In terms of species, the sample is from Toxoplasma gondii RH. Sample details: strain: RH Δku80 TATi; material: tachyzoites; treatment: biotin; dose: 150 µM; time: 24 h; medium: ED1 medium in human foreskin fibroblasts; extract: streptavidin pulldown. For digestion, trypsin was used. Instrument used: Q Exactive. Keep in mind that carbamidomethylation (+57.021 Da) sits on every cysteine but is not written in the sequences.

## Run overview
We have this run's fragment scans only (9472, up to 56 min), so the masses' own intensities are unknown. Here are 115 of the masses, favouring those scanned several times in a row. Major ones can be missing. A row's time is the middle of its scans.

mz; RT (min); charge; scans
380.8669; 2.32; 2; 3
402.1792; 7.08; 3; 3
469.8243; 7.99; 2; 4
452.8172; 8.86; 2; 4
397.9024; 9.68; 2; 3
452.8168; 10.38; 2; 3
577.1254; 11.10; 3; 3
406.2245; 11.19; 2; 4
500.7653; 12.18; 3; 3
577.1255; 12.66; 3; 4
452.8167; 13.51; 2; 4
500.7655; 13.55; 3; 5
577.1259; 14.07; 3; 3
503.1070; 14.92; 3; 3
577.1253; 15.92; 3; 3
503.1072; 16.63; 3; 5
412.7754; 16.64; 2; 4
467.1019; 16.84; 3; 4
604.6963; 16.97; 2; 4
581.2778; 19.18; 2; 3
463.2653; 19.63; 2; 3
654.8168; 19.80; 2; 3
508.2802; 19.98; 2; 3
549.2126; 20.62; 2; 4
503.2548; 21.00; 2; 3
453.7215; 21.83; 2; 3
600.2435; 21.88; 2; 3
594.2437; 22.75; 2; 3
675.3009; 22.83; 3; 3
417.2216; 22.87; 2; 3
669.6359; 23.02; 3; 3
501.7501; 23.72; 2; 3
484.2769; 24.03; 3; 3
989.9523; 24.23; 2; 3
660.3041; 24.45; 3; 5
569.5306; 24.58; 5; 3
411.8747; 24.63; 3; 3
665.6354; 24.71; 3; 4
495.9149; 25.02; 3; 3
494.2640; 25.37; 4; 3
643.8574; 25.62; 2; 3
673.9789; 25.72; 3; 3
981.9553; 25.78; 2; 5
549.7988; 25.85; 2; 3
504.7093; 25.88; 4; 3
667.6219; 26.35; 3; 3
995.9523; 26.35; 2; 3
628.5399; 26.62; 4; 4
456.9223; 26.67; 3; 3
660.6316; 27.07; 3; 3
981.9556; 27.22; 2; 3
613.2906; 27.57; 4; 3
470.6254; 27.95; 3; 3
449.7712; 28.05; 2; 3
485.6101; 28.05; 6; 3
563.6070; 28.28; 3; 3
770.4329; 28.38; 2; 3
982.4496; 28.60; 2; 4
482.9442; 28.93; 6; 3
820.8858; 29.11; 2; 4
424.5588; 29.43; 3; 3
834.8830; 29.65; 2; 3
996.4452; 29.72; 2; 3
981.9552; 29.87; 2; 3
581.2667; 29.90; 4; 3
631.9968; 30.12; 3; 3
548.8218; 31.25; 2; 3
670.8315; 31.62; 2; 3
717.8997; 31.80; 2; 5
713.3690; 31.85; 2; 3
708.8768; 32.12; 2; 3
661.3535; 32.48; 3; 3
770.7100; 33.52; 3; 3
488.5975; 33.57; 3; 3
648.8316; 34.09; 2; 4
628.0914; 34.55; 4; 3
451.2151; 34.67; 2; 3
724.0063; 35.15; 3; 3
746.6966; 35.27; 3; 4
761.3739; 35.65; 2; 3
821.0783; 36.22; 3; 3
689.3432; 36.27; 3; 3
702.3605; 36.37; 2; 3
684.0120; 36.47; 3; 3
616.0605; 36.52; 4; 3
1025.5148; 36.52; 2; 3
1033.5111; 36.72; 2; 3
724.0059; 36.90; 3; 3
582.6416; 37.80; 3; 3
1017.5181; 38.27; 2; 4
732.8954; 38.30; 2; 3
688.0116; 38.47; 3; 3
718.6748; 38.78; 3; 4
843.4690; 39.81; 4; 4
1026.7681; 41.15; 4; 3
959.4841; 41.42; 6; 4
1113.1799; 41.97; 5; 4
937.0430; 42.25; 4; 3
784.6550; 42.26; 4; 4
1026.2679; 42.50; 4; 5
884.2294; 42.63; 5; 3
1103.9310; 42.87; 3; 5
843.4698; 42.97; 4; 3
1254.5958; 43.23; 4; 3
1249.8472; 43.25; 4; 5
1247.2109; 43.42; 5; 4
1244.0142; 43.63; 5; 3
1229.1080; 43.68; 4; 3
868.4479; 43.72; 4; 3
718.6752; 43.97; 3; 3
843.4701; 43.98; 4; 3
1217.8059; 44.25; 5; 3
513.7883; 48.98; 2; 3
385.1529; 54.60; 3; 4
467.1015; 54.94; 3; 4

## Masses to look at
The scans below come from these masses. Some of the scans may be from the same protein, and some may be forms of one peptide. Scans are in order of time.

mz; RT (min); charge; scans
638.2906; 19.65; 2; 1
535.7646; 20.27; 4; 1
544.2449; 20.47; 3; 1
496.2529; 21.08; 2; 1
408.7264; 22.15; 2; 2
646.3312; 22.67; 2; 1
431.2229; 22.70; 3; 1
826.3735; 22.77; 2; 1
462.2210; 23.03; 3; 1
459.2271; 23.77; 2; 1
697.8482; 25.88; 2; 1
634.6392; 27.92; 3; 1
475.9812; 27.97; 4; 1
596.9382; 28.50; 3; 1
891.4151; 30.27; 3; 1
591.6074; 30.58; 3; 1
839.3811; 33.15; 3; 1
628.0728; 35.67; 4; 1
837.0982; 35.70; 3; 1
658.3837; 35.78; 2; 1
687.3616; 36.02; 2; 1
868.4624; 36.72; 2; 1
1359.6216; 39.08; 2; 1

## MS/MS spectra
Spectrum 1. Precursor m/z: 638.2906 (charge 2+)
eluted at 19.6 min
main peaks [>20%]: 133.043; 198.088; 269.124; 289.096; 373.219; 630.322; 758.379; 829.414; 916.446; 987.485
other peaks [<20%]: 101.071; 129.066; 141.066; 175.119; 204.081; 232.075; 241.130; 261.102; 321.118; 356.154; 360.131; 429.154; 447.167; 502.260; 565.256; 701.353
Candidate sequences:
#1 GACASAGAQEPTR [firm]
Source protein: Uncharacterized protein (BN1205_097440, B9PIK4)
Assignments:
101.071 → a2
129.066 → b2
133.043 → imm. C(cam)
175.119 → y1
204.081 → internal-AC-CO
232.075 → internal-AC
261.102 → a3
289.096 → b3
360.131 → b4
373.219 → y3
429.154 → b5-H2O
447.167 → b5
502.260 → y4
565.256 → y11-H2O^2+
630.322 → y5
701.353 → y6
758.379 → y7
829.414 → y8
916.446 → y9
987.485 → y10

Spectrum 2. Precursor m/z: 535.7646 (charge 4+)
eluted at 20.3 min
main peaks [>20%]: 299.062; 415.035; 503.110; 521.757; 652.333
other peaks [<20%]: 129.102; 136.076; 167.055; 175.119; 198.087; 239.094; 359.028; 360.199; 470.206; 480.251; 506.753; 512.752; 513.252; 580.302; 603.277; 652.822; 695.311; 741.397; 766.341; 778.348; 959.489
Candidate sequences:
#1 AAQHSAEAAGSSLGESRPATNK [tentative]
Source protein: KH domain containing protein (BN1205_079640, A0A0F7UTT2), if the peptide is right
Assignments:
129.102 → y1-H2O
480.251 → y9^2+
580.302 → y11^2+
652.333 → y13^2+
695.311 → b7
766.341 → b8
959.489 → y9

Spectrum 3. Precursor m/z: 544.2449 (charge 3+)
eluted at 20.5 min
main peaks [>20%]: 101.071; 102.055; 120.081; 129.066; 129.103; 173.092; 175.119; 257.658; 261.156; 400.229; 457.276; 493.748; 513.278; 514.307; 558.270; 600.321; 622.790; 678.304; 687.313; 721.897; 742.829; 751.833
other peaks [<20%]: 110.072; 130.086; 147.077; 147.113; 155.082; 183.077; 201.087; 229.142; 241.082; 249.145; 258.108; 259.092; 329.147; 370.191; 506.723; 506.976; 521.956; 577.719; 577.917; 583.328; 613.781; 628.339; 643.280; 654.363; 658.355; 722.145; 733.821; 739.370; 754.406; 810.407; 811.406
Candidate sequences:
#1 GAEEEEERDEPVGGK [firm]
Source protein: RNA helicase (TGVEG_253090, A0A125YJY1)
Assignments:
101.071 → a2
102.055 → imm. E
129.066 → b2
129.103 → y1-H2O
130.086 → y1-NH3
147.113 → y1
173.092 → internal-AE-CO
183.077 → internal-AE-H2O
201.087 → internal-AE
229.142 → y5^2+
241.082 → internal-EE-H2O
258.108 → b3
259.092 → internal-EE
261.156 → y3
457.276 → y5
493.748 → y9^2+
558.270 → y10^2+
613.781 → y11-H2O^2+
622.790 → y11^2+
678.304 → y12-H2O^2+
687.313 → y12^2+
742.829 → y13-H2O^2+
751.833 → y13^2+

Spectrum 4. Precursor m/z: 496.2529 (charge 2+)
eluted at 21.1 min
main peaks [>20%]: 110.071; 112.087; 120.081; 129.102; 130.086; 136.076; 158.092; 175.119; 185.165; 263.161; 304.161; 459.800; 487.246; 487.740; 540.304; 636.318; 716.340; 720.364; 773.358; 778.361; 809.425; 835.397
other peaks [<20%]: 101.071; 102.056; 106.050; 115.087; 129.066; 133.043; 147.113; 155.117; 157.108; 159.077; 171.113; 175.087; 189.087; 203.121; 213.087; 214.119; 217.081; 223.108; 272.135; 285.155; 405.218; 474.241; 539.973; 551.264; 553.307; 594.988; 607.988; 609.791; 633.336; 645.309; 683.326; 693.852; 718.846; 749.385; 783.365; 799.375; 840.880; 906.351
Candidate sequences:
#1 RDELMATR [firm]
Source protein: Doublecortin domain-containing protein (DCX, B6KAS6)
Assignments:
102.056 → imm. E
112.087 → imm. R-NH3
157.108 → y1-H2O
158.092 → y1-NH3
175.119 → y1
272.135 → b2
487.246 → precursor-H2O^2+
487.740 → precursor-NH3^2+
716.340 → b6
720.364 → y6
799.375 → b7-H2O
835.397 → y7

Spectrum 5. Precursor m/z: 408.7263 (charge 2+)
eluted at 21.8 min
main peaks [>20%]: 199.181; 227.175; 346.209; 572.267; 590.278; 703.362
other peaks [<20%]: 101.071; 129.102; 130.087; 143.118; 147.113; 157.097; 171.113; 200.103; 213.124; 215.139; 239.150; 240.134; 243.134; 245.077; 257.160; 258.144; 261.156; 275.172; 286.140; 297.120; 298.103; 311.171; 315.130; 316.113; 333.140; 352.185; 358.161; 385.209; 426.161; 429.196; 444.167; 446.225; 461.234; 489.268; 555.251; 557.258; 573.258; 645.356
Candidate sequences:
#1 LLEDAQK [firm]
Source protein: Uncharacterized protein (BN1205_097440, B9PIK4)
Assignments:
101.071 → imm. Q
129.102 → y1-H2O
130.087 → y1-NH3
147.113 → y1
199.181 → a2
200.103 → internal-AQ
215.139 → internal-LE-CO
227.175 → b2
243.134 → internal-LE
245.077 → internal-ED
257.160 → y2-H2O
258.144 → y2-NH3
275.172 → y2
298.103 → internal-EDA-H2O
315.130 → internal-DAQ
316.113 → internal-EDA
346.209 → y3
352.185 → y6^2+
358.161 → internal-LED
429.196 → internal-LEDA
461.234 → y4
572.267 → y5-H2O
590.278 → y5
703.362 → y6

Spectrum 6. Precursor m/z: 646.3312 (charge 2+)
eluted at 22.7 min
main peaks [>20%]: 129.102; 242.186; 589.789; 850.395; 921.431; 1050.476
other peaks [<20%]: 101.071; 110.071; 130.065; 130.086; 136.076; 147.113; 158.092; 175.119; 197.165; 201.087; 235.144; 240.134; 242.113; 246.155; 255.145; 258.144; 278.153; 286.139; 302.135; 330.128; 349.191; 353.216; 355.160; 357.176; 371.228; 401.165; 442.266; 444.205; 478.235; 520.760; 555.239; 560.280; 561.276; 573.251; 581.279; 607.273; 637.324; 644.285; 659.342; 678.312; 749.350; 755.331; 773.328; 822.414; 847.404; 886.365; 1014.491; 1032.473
Candidate sequences:
#1 LKEATAAEEAMK [firm]
Source protein: Uncharacterized protein (BN1205_097440, B9PIK4)
Assignments:
129.102 → y1-H2O
130.086 → y1-NH3
147.113 → y1
201.087 → internal-EA
240.134 → internal-KE-H2O
242.186 → b2
258.144 → internal-KE
278.153 → y2
302.135 → internal-EAT
330.128 → internal-AEE
349.191 → y3
353.216 → b3-H2O
371.228 → b3
401.165 → internal-AAEE
442.266 → b4
478.235 → y4
581.279 → y11-NH3^2+
589.789 → y11^2+
607.273 → y5
637.324 → precursor-H2O^2+
678.312 → y6
749.350 → y7
850.395 → y8
921.431 → y9
1032.473 → y10-H2O
1050.476 → y10

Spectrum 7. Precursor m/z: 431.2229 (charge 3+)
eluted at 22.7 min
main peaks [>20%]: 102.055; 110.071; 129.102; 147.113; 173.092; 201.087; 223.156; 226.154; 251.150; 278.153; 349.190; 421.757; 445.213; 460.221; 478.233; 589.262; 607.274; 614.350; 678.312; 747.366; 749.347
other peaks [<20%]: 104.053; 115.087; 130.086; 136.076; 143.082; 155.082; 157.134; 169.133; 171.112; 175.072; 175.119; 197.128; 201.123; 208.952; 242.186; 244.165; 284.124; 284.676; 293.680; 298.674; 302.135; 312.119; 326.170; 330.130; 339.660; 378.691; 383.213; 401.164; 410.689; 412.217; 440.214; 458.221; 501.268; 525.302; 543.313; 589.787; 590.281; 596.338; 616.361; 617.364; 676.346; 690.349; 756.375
The same neutral mass as scan 6, in a different charge state and at about the same time. The peaks in common include scan 6's y1, y2, y3, y4, y5, y6, y7 and y11^2+.
Candidate sequences:
#1 LKEATAAEEAMK [firm]
Source protein: Uncharacterized protein (BN1205_097440, B9PIK4)
Assignments:
102.055 → imm. E
104.053 → imm. M
115.087 → internal-AA-CO
129.102 → y1-H2O
130.086 → y1-NH3
143.082 → internal-AA
147.113 → y1
155.082 → internal-AT-H2O
173.092 → internal-AT
201.087 → internal-EA
242.186 → b2
278.153 → y2
284.124 → internal-EAT-H2O
298.674 → b6-H2O^2+
302.135 → internal-EAT
312.119 → internal-AEE-H2O
330.130 → internal-AEE
339.660 → y6^2+
349.190 → y3
401.164 → internal-AAEE
460.221 → y4-H2O
478.233 → y4
525.302 → b5-H2O
543.313 → b5
589.262 → y5-H2O
589.787 → y11^2+
596.338 → b6-H2O
607.274 → y5
614.350 → b6
678.312 → y6
749.347 → y7

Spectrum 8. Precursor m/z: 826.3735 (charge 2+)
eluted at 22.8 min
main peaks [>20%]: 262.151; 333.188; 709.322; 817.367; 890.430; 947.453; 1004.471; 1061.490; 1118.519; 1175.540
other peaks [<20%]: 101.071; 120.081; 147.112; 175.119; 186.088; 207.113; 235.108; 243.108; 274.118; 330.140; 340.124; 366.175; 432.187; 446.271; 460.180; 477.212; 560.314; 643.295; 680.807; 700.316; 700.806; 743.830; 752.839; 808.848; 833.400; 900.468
Candidate sequences:
#1 FSGGQGGGGGGGSENLASR [firm]
Source protein: KH domain containing protein (BN1205_079640, A0A0F7UTT2)
Assignments:
101.071 → imm. Q
120.081 → imm. F
175.119 → y1
186.088 → internal-GQ
207.113 → a2
235.108 → b2
243.108 → internal-GGQ
262.151 → y2
274.118 → b3-H2O
330.140 → internal-SGGQ
333.188 → y3
446.271 → y4
460.180 → b5-NH3
477.212 → b5
560.314 → y5
643.295 → y15-H2O^2+
680.807 → y16^2+
700.316 → y17-H2O^2+
700.806 → y17-NH3^2+
709.322 → y17^2+
743.830 → y18-H2O^2+
752.839 → y18^2+
817.367 → precursor-H2O^2+
890.430 → y9
947.453 → y10
1004.471 → y11
1061.490 → y12
1118.519 → y13
1175.540 → y14

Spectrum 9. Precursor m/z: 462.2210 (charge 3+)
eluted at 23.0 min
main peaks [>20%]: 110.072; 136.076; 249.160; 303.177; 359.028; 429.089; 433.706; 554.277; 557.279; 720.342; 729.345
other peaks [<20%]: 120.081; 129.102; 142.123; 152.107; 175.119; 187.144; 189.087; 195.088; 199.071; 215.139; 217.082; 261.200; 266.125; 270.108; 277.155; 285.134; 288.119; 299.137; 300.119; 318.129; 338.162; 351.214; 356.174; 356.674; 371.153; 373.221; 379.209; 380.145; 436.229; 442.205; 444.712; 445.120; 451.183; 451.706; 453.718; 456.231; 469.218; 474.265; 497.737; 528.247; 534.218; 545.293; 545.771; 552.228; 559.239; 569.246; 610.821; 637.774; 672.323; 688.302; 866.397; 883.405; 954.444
Candidate sequences:
#1 LTDTAYYTGSHR [firm]
Source protein: Doublecortin domain-containing protein (DCX, B6KAS6)
Assignments:
110.072 → imm. H
136.076 → imm. Y
175.119 → y1
187.144 → a2
215.139 → b2
270.108 → internal-DTA-H2O
288.119 → internal-DTA
300.119 → internal-TDT-H2O
318.129 → internal-TDT
442.205 → y7^2+
451.183 → internal-DTAY
456.231 → y4
528.247 → y9^2+
557.279 → y5
720.342 → y6
883.405 → y7
954.444 → y8

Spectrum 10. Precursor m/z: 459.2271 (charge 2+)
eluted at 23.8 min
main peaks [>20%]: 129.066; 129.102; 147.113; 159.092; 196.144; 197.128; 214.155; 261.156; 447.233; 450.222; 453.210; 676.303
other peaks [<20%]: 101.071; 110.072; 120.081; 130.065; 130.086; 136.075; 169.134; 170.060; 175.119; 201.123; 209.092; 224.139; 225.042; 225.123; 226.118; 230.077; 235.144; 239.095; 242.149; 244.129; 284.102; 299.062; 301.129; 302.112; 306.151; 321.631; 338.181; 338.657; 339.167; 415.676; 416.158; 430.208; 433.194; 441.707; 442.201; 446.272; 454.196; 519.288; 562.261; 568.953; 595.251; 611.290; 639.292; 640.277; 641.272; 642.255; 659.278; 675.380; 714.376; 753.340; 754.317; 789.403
Candidate sequences:
#1 QINDWNK [firm]
Source protein: Uncharacterized protein (BN1205_097440, B9PIK4)
Assignments:
101.071 → a1
129.102 → y1-H2O
130.086 → y1-NH3
147.113 → y1
159.092 → imm. W
214.155 → a2
224.139 → b2-H2O
225.123 → b2-NH3
230.077 → internal-ND
242.149 → b2
244.129 → y2-NH3
261.156 → y2
301.129 → internal-WN
302.112 → internal-DW
338.181 → b3-H2O
338.657 → y5^2+
339.167 → b3-NH3
416.158 → internal-NDW
430.208 → y3-NH3
447.233 → y3
450.222 → precursor-H2O^2+
453.210 → b4-H2O
454.196 → b4-NH3
562.261 → y4
639.292 → b5-H2O
640.277 → b5-NH3
659.278 → y5-NH3
676.303 → y5
753.340 → b6-H2O
754.317 → b6-NH3

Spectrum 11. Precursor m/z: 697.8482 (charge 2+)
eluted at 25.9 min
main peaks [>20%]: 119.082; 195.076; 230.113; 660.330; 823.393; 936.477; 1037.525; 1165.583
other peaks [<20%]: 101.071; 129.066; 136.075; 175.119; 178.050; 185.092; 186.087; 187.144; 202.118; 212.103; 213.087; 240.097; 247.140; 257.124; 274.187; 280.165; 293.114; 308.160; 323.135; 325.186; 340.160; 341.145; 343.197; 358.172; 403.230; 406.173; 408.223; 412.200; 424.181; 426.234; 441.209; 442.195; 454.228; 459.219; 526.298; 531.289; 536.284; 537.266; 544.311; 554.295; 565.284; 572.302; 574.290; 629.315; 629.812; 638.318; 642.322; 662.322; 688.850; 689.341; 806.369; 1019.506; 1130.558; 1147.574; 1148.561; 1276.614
Candidate sequences:
#1 TQQTIYEQEVR [firm]
Source protein: Uncharacterized protein (BN1205_097440, B9PIK4)
Assignments:
101.071 → imm. Q
136.075 → imm. Y
175.119 → y1
202.118 → a2
212.103 → b2-H2O
213.087 → b2-NH3
230.113 → b2
257.124 → internal-QQ
274.187 → y2
293.114 → internal-YE
325.186 → internal-QTI-H2O
340.160 → b3-H2O
341.145 → b3-NH3
343.197 → internal-QTI
358.172 → b3
403.230 → y3
412.200 → y6^2+
441.209 → b4-H2O
442.195 → b4-NH3
459.219 → b4
531.289 → y4
544.311 → a5
554.295 → b5-H2O
572.302 → b5
574.290 → y9-H2O^2+
638.318 → y10-H2O^2+
642.322 → y5-H2O
660.330 → y5
689.341 → precursor-NH3^2+
806.369 → y6-NH3
823.393 → y6
936.477 → y7
1019.506 → y8-H2O
1037.525 → y8
1147.574 → y9-H2O
1148.561 → y9-NH3
1165.583 → y9
1276.614 → y10-NH3

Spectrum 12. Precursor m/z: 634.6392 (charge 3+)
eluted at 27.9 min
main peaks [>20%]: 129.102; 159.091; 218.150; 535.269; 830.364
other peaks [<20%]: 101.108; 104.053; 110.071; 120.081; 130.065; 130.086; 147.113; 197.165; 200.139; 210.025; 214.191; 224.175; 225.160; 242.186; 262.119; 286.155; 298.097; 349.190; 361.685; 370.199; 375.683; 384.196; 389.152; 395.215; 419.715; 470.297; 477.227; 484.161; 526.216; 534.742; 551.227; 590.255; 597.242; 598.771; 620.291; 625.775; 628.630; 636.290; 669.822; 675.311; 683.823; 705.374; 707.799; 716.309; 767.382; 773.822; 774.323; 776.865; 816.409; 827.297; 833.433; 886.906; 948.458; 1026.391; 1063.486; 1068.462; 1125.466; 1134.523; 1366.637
Candidate sequences:
#1 KILDCHADDQAVWMAK picked at isotope +1 [firm]
Source protein: Uncharacterized protein (BN1205_097440, B9PIK4)
Assignments:
101.108 → a1
104.053 → imm. M
110.071 → imm. H
129.102 → y1-H2O
130.086 → y1-NH3
147.113 → y1
159.091 → imm. W
200.139 → y2-H2O
214.191 → a2
218.150 → y2
224.175 → b2-H2O
225.160 → b2-NH3
242.186 → b2
286.155 → internal-VW
298.097 → internal-CH
349.190 → y3
375.683 → b6-NH3^2+
384.196 → b6^2+
419.715 → b7^2+
470.297 → b4
477.227 → b8^2+
484.161 → internal-DCHA
534.742 → b9^2+
535.269 → y4
590.255 → b10-NH3^2+
598.771 → b10^2+
625.775 → b11-NH3^2+
628.630 → precursor-NH3^3+
636.290 → y11^2+
675.311 → b12-NH3^2+
683.823 → b12^2+
705.374 → y6
707.799 → y12-NH3^2+
716.309 → y12^2+
767.382 → b6
773.822 → y13^2+
774.323 → y13^2+ iso1
776.865 → b13^2+
816.409 → y7-NH3
830.364 → y14^2+
833.433 → y7
886.906 → y15^2+
948.458 → y8
1063.486 → y9
1134.523 → y10
1366.637 → b12

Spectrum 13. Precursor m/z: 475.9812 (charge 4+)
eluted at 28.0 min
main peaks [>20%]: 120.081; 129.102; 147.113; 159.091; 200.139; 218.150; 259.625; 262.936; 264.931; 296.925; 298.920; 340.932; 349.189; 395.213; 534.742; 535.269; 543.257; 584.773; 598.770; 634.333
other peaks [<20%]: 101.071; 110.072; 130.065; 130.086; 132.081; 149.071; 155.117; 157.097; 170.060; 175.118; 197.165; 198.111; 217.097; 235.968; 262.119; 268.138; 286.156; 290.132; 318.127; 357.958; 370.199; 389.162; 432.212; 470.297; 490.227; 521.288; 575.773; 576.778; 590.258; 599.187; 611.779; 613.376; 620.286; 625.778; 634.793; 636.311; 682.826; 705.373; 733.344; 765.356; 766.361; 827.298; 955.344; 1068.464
Candidate sequences:
#1 KILDCHADDQAVWMAK [firm]
Source protein: Uncharacterized protein (BN1205_097440, B9PIK4)
Assignments:
101.071 → imm. Q
110.072 → imm. H
129.102 → y1-H2O
130.086 → y1-NH3
147.113 → y1
159.091 → imm. W
200.139 → y2-H2O
218.150 → y2
259.625 → y4-NH3^2+
268.138 → y4^2+
349.189 → y3
389.162 → internal-WMA
470.297 → b4
534.742 → b9^2+
535.269 → y4
590.258 → b10-NH3^2+
598.770 → b10^2+
625.778 → b11-NH3^2+
634.333 → y5
705.373 → y6

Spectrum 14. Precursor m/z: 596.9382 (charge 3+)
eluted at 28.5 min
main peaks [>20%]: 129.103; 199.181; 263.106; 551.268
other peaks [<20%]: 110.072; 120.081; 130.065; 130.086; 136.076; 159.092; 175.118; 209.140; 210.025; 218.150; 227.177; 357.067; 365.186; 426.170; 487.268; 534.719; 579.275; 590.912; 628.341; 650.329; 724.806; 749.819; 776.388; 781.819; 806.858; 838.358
Candidate sequences:
#1 ILDCHADDQAVWM[Oxidation]AK [firm]
Source protein: Uncharacterized protein (BN1205_097440, B9PIK4)
Assignments:
110.072 → imm. H
129.103 → y1-H2O
130.086 → y1-NH3
159.092 → imm. W
199.181 → a2
218.150 → y2
227.177 → b2
365.186 → y3
487.268 → y4-CH4SO
534.719 → b9^2+
551.268 → y4
650.329 → y5
749.819 → y13-CH4SO^2+
781.819 → y13^2+
838.358 → y14^2+

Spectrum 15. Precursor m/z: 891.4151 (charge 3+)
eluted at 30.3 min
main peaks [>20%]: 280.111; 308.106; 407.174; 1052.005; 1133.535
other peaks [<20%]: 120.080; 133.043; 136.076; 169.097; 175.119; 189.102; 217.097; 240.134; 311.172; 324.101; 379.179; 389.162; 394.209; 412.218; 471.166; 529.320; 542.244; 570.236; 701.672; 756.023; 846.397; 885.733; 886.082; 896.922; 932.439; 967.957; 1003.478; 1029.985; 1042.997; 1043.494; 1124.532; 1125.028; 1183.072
Candidate sequences:
#1 CFVYPAAATPYGACASAGAQEPTRR [good]
Source protein: Uncharacterized protein (BN1205_097440, B9PIK4)
Assignments:
120.080 → imm. F
133.043 → a1
136.076 → imm. Y
169.097 → internal-PA
175.119 → y1
240.134 → internal-PAA
280.111 → a2
308.106 → b2
311.172 → internal-PAAA
379.179 → a3
389.162 → b3-H2O
407.174 → b3
412.218 → internal-PAAAT
529.320 → y4
542.244 → a4
570.236 → b4
756.023 → y22^3+
846.397 → y16^2+
885.733 → precursor-NH3^3+
896.922 → y17^2+
932.439 → y18^2+
967.957 → y19^2+
1003.478 → y20^2+
1042.997 → y21-H2O^2+
1043.494 → y21-NH3^2+
1052.005 → y21^2+
1124.532 → y22-H2O^2+
1125.028 → y22-NH3^2+
1133.535 → y22^2+
1183.072 → y23^2+

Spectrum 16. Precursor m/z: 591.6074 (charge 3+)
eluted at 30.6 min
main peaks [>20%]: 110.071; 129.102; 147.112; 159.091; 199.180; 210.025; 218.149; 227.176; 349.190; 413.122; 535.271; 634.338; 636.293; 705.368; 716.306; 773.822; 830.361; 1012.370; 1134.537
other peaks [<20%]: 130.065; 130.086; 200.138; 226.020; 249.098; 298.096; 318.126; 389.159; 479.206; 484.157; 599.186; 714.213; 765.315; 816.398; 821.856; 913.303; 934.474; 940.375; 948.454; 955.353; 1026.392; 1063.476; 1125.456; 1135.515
Against scan 14, the neutral mass is about 15.99 Da lighter. Shared peaks include scan 14's b2 and y2. Moved by the same mass, divided by the ion's charge: that scan's y3 to 349.190, y4 to 535.271, y5 to 634.338, y13^2+ to 773.822, y14^2+ to 830.361.
Candidate sequences:
#1 ILDCHADDQAVWMAK [firm]
Source protein: Uncharacterized protein (BN1205_097440, B9PIK4)
Assignments:
110.071 → imm. H
129.102 → y1-H2O
130.086 → y1-NH3
147.112 → y1
159.091 → imm. W
199.180 → a2
200.138 → y2-H2O
218.149 → y2
227.176 → b2
298.096 → internal-CH
318.126 → internal-WM
349.190 → y3
413.122 → internal-DCH
484.157 → internal-DCHA
535.271 → y4
634.338 → y5
636.293 → y11^2+
705.368 → y6
716.306 → y12^2+
765.315 → y13-NH3^2+
773.822 → y13^2+
816.398 → y7-NH3
821.856 → y14-NH3^2+
830.361 → y14^2+
940.375 → b8
948.454 → y8
1063.476 → y9
1134.537 → y10

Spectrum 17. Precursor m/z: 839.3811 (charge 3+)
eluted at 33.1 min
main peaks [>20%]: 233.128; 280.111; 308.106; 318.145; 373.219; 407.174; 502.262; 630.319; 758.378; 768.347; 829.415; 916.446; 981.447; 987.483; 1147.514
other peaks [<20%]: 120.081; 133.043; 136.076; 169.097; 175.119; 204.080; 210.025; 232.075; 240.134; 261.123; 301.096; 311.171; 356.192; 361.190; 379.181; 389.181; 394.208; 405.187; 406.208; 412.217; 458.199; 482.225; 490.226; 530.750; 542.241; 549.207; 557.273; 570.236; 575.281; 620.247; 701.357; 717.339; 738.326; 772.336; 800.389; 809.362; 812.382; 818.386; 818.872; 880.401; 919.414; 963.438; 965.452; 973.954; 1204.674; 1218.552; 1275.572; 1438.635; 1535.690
Compared with scan 15, this peptide measures about 156.10 Da lighter. The peaks in common include that scan's b2, b3, b4 and y1. Shifted by that mass, divided by the ion's charge: that scan's y4 to 373.219 (y3 here), y16^2+ to 768.347 (y15^2+ here), y17^2+ to 818.872 (y16^2+ here), y21^2+ to 973.954 (y20^2+ here).
Candidate sequences:
#1 CFVYPAAATPYGACASAGAQEPTR [firm]
Source protein: Uncharacterized protein (BN1205_097440, B9PIK4)
Assignments:
120.081 → imm. F
133.043 → a1
136.076 → imm. Y
169.097 → internal-PA
175.119 → y1
204.080 → internal-AC-CO
232.075 → internal-AC
233.128 → internal-YP-CO
240.134 → internal-PAA
261.123 → internal-YP
280.111 → a2
308.106 → b2
311.171 → internal-PAAA
318.145 → internal-PYG
356.192 → y3-NH3
373.219 → y3
379.181 → a3
389.181 → internal-PYGA
406.208 → y8-H2O^2+
407.174 → b3
412.217 → internal-PAAAT
502.262 → y4
542.241 → a4
570.236 → b4
620.247 → internal-PYGACA
630.319 → y5
701.357 → y6
738.326 → b6
758.378 → y7
768.347 → y15^2+
809.362 → b7
812.382 → y8-NH3
818.872 → y16^2+
829.415 → y8
880.401 → b8
916.446 → y9
963.438 → b9-H2O
973.954 → y20^2+
981.447 → b9
987.483 → y10
1147.514 → y11
1218.552 → y12
1275.572 → y13
1438.635 → y14
1535.690 → y15

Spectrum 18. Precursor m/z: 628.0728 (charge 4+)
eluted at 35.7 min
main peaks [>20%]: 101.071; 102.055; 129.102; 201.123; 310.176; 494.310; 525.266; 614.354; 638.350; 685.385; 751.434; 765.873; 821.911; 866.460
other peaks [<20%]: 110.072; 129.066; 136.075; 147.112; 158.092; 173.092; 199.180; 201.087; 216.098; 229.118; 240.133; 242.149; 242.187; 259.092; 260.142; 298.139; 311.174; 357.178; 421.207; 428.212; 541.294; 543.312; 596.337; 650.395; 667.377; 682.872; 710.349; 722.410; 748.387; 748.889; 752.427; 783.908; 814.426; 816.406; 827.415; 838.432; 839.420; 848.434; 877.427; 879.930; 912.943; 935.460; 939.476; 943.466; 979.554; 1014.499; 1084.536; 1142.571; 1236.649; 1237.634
Relative to scan 7, this peptide measures about 1217.62 Da heavier. Shared peaks include that scan's b2, b5, b6 and y1.
Candidate sequences:
#1 LKEATAAEEAMKEQIDLISQYK [good]
Source protein: Uncharacterized protein (BN1205_097440, B9PIK4)
Assignments:
101.071 → imm. Q
102.055 → imm. E
129.102 → y1-H2O
136.075 → imm. Y
147.112 → y1
173.092 → internal-AT
201.087 → internal-EA
201.123 → internal-IS
216.098 → internal-SQ
229.118 → internal-ID
242.149 → internal-QI
242.187 → b2
259.092 → internal-EE
260.142 → internal-MK
310.176 → y2
357.178 → internal-QID
421.207 → y3-NH3
525.266 → y4
543.312 → b5
596.337 → b6-H2O
614.354 → b6
638.350 → y5
667.377 → b7-H2O
682.872 → y11^2+
685.385 → b7
748.387 → y12^2+
748.889 → y12^2+ iso1
751.434 → y6
765.873 → b14^2+
783.908 → y13^2+
814.426 → b8
839.420 → y14-H2O^2+
848.434 → y14^2+
866.460 → y7
879.930 → b16^2+
912.943 → y15^2+
939.476 → y16-H2O^2+
943.466 → b9
979.554 → y8
1014.499 → b10
1236.649 → y10

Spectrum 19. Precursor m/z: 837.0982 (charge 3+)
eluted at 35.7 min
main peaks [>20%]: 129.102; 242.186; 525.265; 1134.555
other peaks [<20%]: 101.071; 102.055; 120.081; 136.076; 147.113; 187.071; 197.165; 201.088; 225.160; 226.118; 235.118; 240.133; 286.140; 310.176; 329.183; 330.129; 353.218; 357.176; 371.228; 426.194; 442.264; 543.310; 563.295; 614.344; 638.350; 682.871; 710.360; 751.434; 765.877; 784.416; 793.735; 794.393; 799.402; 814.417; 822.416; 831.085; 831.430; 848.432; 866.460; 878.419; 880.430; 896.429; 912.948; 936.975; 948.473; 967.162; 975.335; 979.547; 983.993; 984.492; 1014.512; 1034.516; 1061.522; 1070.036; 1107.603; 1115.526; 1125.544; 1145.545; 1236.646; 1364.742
Same neutral mass as scan 18, in a different charge state and at about the same time. Shared peaks include scan 18's y5, y6, y7, y8, y10, y11^2+, y14^2+ and y15^2+.
Candidate sequences:
#1 LKEATAAEEAMKEQIDLISQYK [firm]
Source protein: Uncharacterized protein (BN1205_097440, B9PIK4)
Assignments:
101.071 → imm. Q
102.055 → imm. E
129.102 → y1-H2O
136.076 → imm. Y
147.113 → y1
201.088 → internal-EA
225.160 → b2-NH3
242.186 → b2
310.176 → y2
329.183 → internal-KEA
330.129 → internal-AEE
353.218 → b3-H2O
357.176 → internal-QID
371.228 → b3
442.264 → b4
525.265 → y4
543.310 → b5
614.344 → b6
638.350 → y5
682.871 → y11^2+
751.434 → y6
765.877 → b14^2+
799.402 → y21^3+
822.416 → b15^2+
831.085 → precursor-H2O^3+
831.430 → precursor-NH3^3+
848.432 → y14^2+
866.460 → y7
912.948 → y15^2+
948.473 → y16^2+
979.547 → y8
983.993 → y17^2+
984.492 → b18-NH3^2+
1014.512 → b10
1034.516 → y18^2+
1061.522 → y19-NH3^2+
1070.036 → y19^2+
1107.603 → y9
1125.544 → y20-H2O^2+
1134.555 → y20^2+
1145.545 → b11
1236.646 → y10
1364.742 → y11

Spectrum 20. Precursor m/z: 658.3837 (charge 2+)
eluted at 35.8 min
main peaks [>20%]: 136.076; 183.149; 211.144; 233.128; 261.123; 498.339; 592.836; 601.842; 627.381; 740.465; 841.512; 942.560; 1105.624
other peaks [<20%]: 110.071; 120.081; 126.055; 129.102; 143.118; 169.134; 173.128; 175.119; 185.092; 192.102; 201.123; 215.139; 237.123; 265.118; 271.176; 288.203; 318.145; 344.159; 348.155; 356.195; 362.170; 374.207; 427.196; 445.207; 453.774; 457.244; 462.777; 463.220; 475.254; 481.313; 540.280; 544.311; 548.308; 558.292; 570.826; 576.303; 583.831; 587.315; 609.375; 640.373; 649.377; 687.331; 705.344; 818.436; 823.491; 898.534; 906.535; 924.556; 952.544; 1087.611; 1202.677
Candidate sequences:
#1 LPYTTLEPIIR [firm]
Source protein: Uncharacterized protein (BN1205_097440, B9PIK4)
Assignments:
136.076 → imm. Y
175.119 → y1
183.149 → a2
211.144 → b2
215.139 → internal-TL
233.128 → internal-PY-CO
237.123 → internal-YT-CO
261.123 → internal-PY
265.118 → internal-YT
271.176 → y2-NH3
288.203 → y2
344.159 → internal-PYT-H2O
356.195 → b3-H2O
362.170 → internal-PYT
374.207 → b3
457.244 → b4-H2O
462.777 → y8-H2O^2+
463.220 → internal-PYTT
475.254 → b4
481.313 → y4-NH3
498.339 → y4
544.311 → y9-H2O^2+
548.308 → a5
558.292 → b5-H2O
576.303 → b5
592.836 → y10-H2O^2+
601.842 → y10^2+
609.375 → y5-H2O
627.381 → y5
649.377 → precursor-H2O^2+
705.344 → internal-PYTTLE
740.465 → y6
818.436 → b7
841.512 → y7
924.556 → y8-H2O
942.560 → y8
1087.611 → y9-H2O
1105.624 → y9
1202.677 → y10

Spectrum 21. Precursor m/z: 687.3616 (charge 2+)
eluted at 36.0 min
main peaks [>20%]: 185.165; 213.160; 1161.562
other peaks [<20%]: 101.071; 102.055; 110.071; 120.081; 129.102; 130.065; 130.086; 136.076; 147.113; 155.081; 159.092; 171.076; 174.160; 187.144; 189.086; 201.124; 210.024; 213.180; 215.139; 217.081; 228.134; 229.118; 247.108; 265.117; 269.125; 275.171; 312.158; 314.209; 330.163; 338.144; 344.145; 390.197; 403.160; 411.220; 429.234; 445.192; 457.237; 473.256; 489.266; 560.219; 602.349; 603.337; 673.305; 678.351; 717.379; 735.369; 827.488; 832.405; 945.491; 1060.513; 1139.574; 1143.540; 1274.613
Candidate sequences:
#1 VITDLDDIVDGAK [firm]
Source protein: Doublecortin domain-containing protein (DCX, B6KAS6)
Assignments:
129.102 → y1-H2O
130.086 → y1-NH3
147.113 → y1
185.165 → a2
187.144 → internal-IT-CO
189.086 → internal-TD-CO
201.124 → y2-NH3
213.160 → b2
215.139 → internal-IT
217.081 → internal-TD
229.118 → internal-DL
275.171 → y3
314.209 → b3
330.163 → internal-ITD
344.145 → internal-DLD
390.197 → y4
411.220 → b4-H2O
429.234 → b4
445.192 → internal-TDLD
489.266 → y5
602.349 → y6
678.351 → precursor-H2O^2+
717.379 → y7
832.405 → y8
945.491 → y9
1060.513 → y10
1161.562 → y11

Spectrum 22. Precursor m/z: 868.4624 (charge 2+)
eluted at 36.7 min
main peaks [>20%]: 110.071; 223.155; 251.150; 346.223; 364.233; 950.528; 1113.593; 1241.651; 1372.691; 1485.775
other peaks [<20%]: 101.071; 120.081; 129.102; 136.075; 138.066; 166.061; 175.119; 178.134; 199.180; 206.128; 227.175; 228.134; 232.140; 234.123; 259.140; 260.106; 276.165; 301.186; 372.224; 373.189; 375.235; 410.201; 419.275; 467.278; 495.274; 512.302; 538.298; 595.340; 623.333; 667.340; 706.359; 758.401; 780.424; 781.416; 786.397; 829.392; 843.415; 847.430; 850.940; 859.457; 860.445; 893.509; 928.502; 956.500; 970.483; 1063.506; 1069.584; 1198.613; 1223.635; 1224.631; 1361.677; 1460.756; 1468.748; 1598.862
Candidate sequences:
#1 HLLMQYGLIEYVTR [firm]
Source protein: Uncharacterized protein (BN1205_097440, B9PIK4)
Assignments:
101.071 → imm. Q
110.071 → imm. H
136.075 → imm. Y
175.119 → y1
199.180 → internal-LL-CO
223.155 → a2
227.175 → internal-LL
251.150 → b2
259.140 → y2-NH3
260.106 → internal-MQ
276.165 → y2
346.223 → b3-H2O
364.233 → b3
373.189 → internal-LMQ
375.235 → y3
467.278 → a4
495.274 → b4
538.298 → y4
595.340 → a5
623.333 → b5
667.340 → y5
758.401 → a6
780.424 → y6
786.397 → b6
843.415 → b7
859.457 → precursor-H2O^2+
893.509 → y7
928.502 → a8
950.528 → y8
956.500 → b8
1069.584 → b9
1113.593 → y9
1223.635 → y10-H2O
1224.631 → y10-NH3
1241.651 → y10
1372.691 → y11
1460.756 → b12
1468.748 → y12-NH3
1485.775 → y12
1598.862 → y13

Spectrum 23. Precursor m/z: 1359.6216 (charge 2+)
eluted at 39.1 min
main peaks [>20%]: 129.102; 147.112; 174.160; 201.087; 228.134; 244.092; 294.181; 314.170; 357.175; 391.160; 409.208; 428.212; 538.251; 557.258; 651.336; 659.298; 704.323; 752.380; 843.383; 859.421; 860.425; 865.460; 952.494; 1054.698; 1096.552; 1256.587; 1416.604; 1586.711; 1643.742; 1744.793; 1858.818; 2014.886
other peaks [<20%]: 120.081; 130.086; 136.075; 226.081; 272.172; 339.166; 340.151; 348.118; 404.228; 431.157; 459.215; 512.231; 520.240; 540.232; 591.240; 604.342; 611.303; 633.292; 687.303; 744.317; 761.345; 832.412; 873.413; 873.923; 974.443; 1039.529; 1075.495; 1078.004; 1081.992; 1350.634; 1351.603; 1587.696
Candidate sequences:
#1 AELNEFGVNTGGLCCGSSLTLEDFK [firm]
Source protein: Uncharacterized protein (BN1205_097440, B9PIK4)
Assignments:
120.081 → imm. F
129.102 → y1-H2O
130.086 → y1-NH3
147.112 → y1
201.087 → b2
226.081 → internal-NE-H2O
228.134 → internal-LN
244.092 → internal-NE
294.181 → y2
314.170 → b3
339.166 → internal-ELN-H2O
357.175 → internal-ELN
391.160 → internal-NEF
409.208 → y3
428.212 → b4
520.240 → y4-H2O
538.251 → y4
540.232 → b5-NH3
557.258 → b5
651.336 → y5
687.303 → b6-NH3
704.323 → b6
744.317 → b7-NH3
752.380 → y6
761.345 → b7
832.412 → a8
843.383 → b8-NH3
860.425 → b8
865.460 → y7
952.494 → y8
974.443 → b9
1039.529 → y9
1075.495 → b10
1096.552 → y10
1256.587 → y11
1350.634 → precursor-H2O^2+
1416.604 → y12
1586.711 → y14
1643.742 → y15
1744.793 → y16
1858.818 → y17
2014.886 → y19

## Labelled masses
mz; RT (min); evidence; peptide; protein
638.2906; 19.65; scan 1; GACASAGAQEPTR; Uncharacterized protein (B9PIK4)
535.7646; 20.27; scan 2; AAQHSAEAAGSSLGESRPATNK (uncertain); KH domain containing protein (A0A0F7UTT2), if the peptide is right
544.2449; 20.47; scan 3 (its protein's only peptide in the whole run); GAEEEEERDEPVGGK; RNA helicase (A0A125YJY1) (rests on one peptide)
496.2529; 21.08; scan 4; RDELMATR; DCX
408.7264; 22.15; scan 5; LLEDAQK; Uncharacterized protein (B9PIK4)
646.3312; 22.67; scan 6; LKEATAAEEAMK; Uncharacterized protein (B9PIK4)
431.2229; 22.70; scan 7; LKEATAAEEAMK; Uncharacterized protein (B9PIK4)
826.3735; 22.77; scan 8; FSGGQGGGGGGGSENLASR; KH domain containing protein (A0A0F7UTT2)
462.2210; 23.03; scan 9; LTDTAYYTGSHR; DCX
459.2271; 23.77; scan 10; QINDWNK; Uncharacterized protein (B9PIK4)
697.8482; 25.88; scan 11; TQQTIYEQEVR; Uncharacterized protein (B9PIK4)
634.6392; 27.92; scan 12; KILDCHADDQAVWMAK picked at isotope +1; Uncharacterized protein (B9PIK4)
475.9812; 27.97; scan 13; KILDCHADDQAVWMAK; Uncharacterized protein (B9PIK4)
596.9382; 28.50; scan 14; ILDCHADDQAVWM[Oxidation]AK; Uncharacterized protein (B9PIK4)
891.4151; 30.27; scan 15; CFVYPAAATPYGACASAGAQEPTRR; Uncharacterized protein (B9PIK4)
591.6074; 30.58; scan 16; ILDCHADDQAVWMAK; Uncharacterized protein (B9PIK4)
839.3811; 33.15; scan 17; CFVYPAAATPYGACASAGAQEPTR; Uncharacterized protein (B9PIK4)
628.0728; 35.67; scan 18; LKEATAAEEAMKEQIDLISQYK; Uncharacterized protein (B9PIK4)
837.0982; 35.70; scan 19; LKEATAAEEAMKEQIDLISQYK; Uncharacterized protein (B9PIK4)
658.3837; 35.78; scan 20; LPYTTLEPIIR; Uncharacterized protein (B9PIK4)
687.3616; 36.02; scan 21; VITDLDDIVDGAK; DCX
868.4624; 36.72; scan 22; HLLMQYGLIEYVTR; Uncharacterized protein (B9PIK4)
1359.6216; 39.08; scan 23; AELNEFGVNTGGLCCGSSLTLEDFK; Uncharacterized protein (B9PIK4)

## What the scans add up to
- Scans 1, 5, 6, 7, 10, 11, 12, 13, 14, 15, 16, 17, 18, 19, 20, 22 and 23: 13 peptides of Uncharacterized protein (BN1205_097440, B9PIK4). These scans cover residues 43-67, 82-106, 115-130, 170-194, 201-222 and 237-261 of its 274 residues.
- Scans 4, 9 and 21: 3 peptides of Doublecortin domain-containing protein (DCX, B6KAS6). These scans cover residues 12-19, 76-87 and 206-218 of its 256 residues.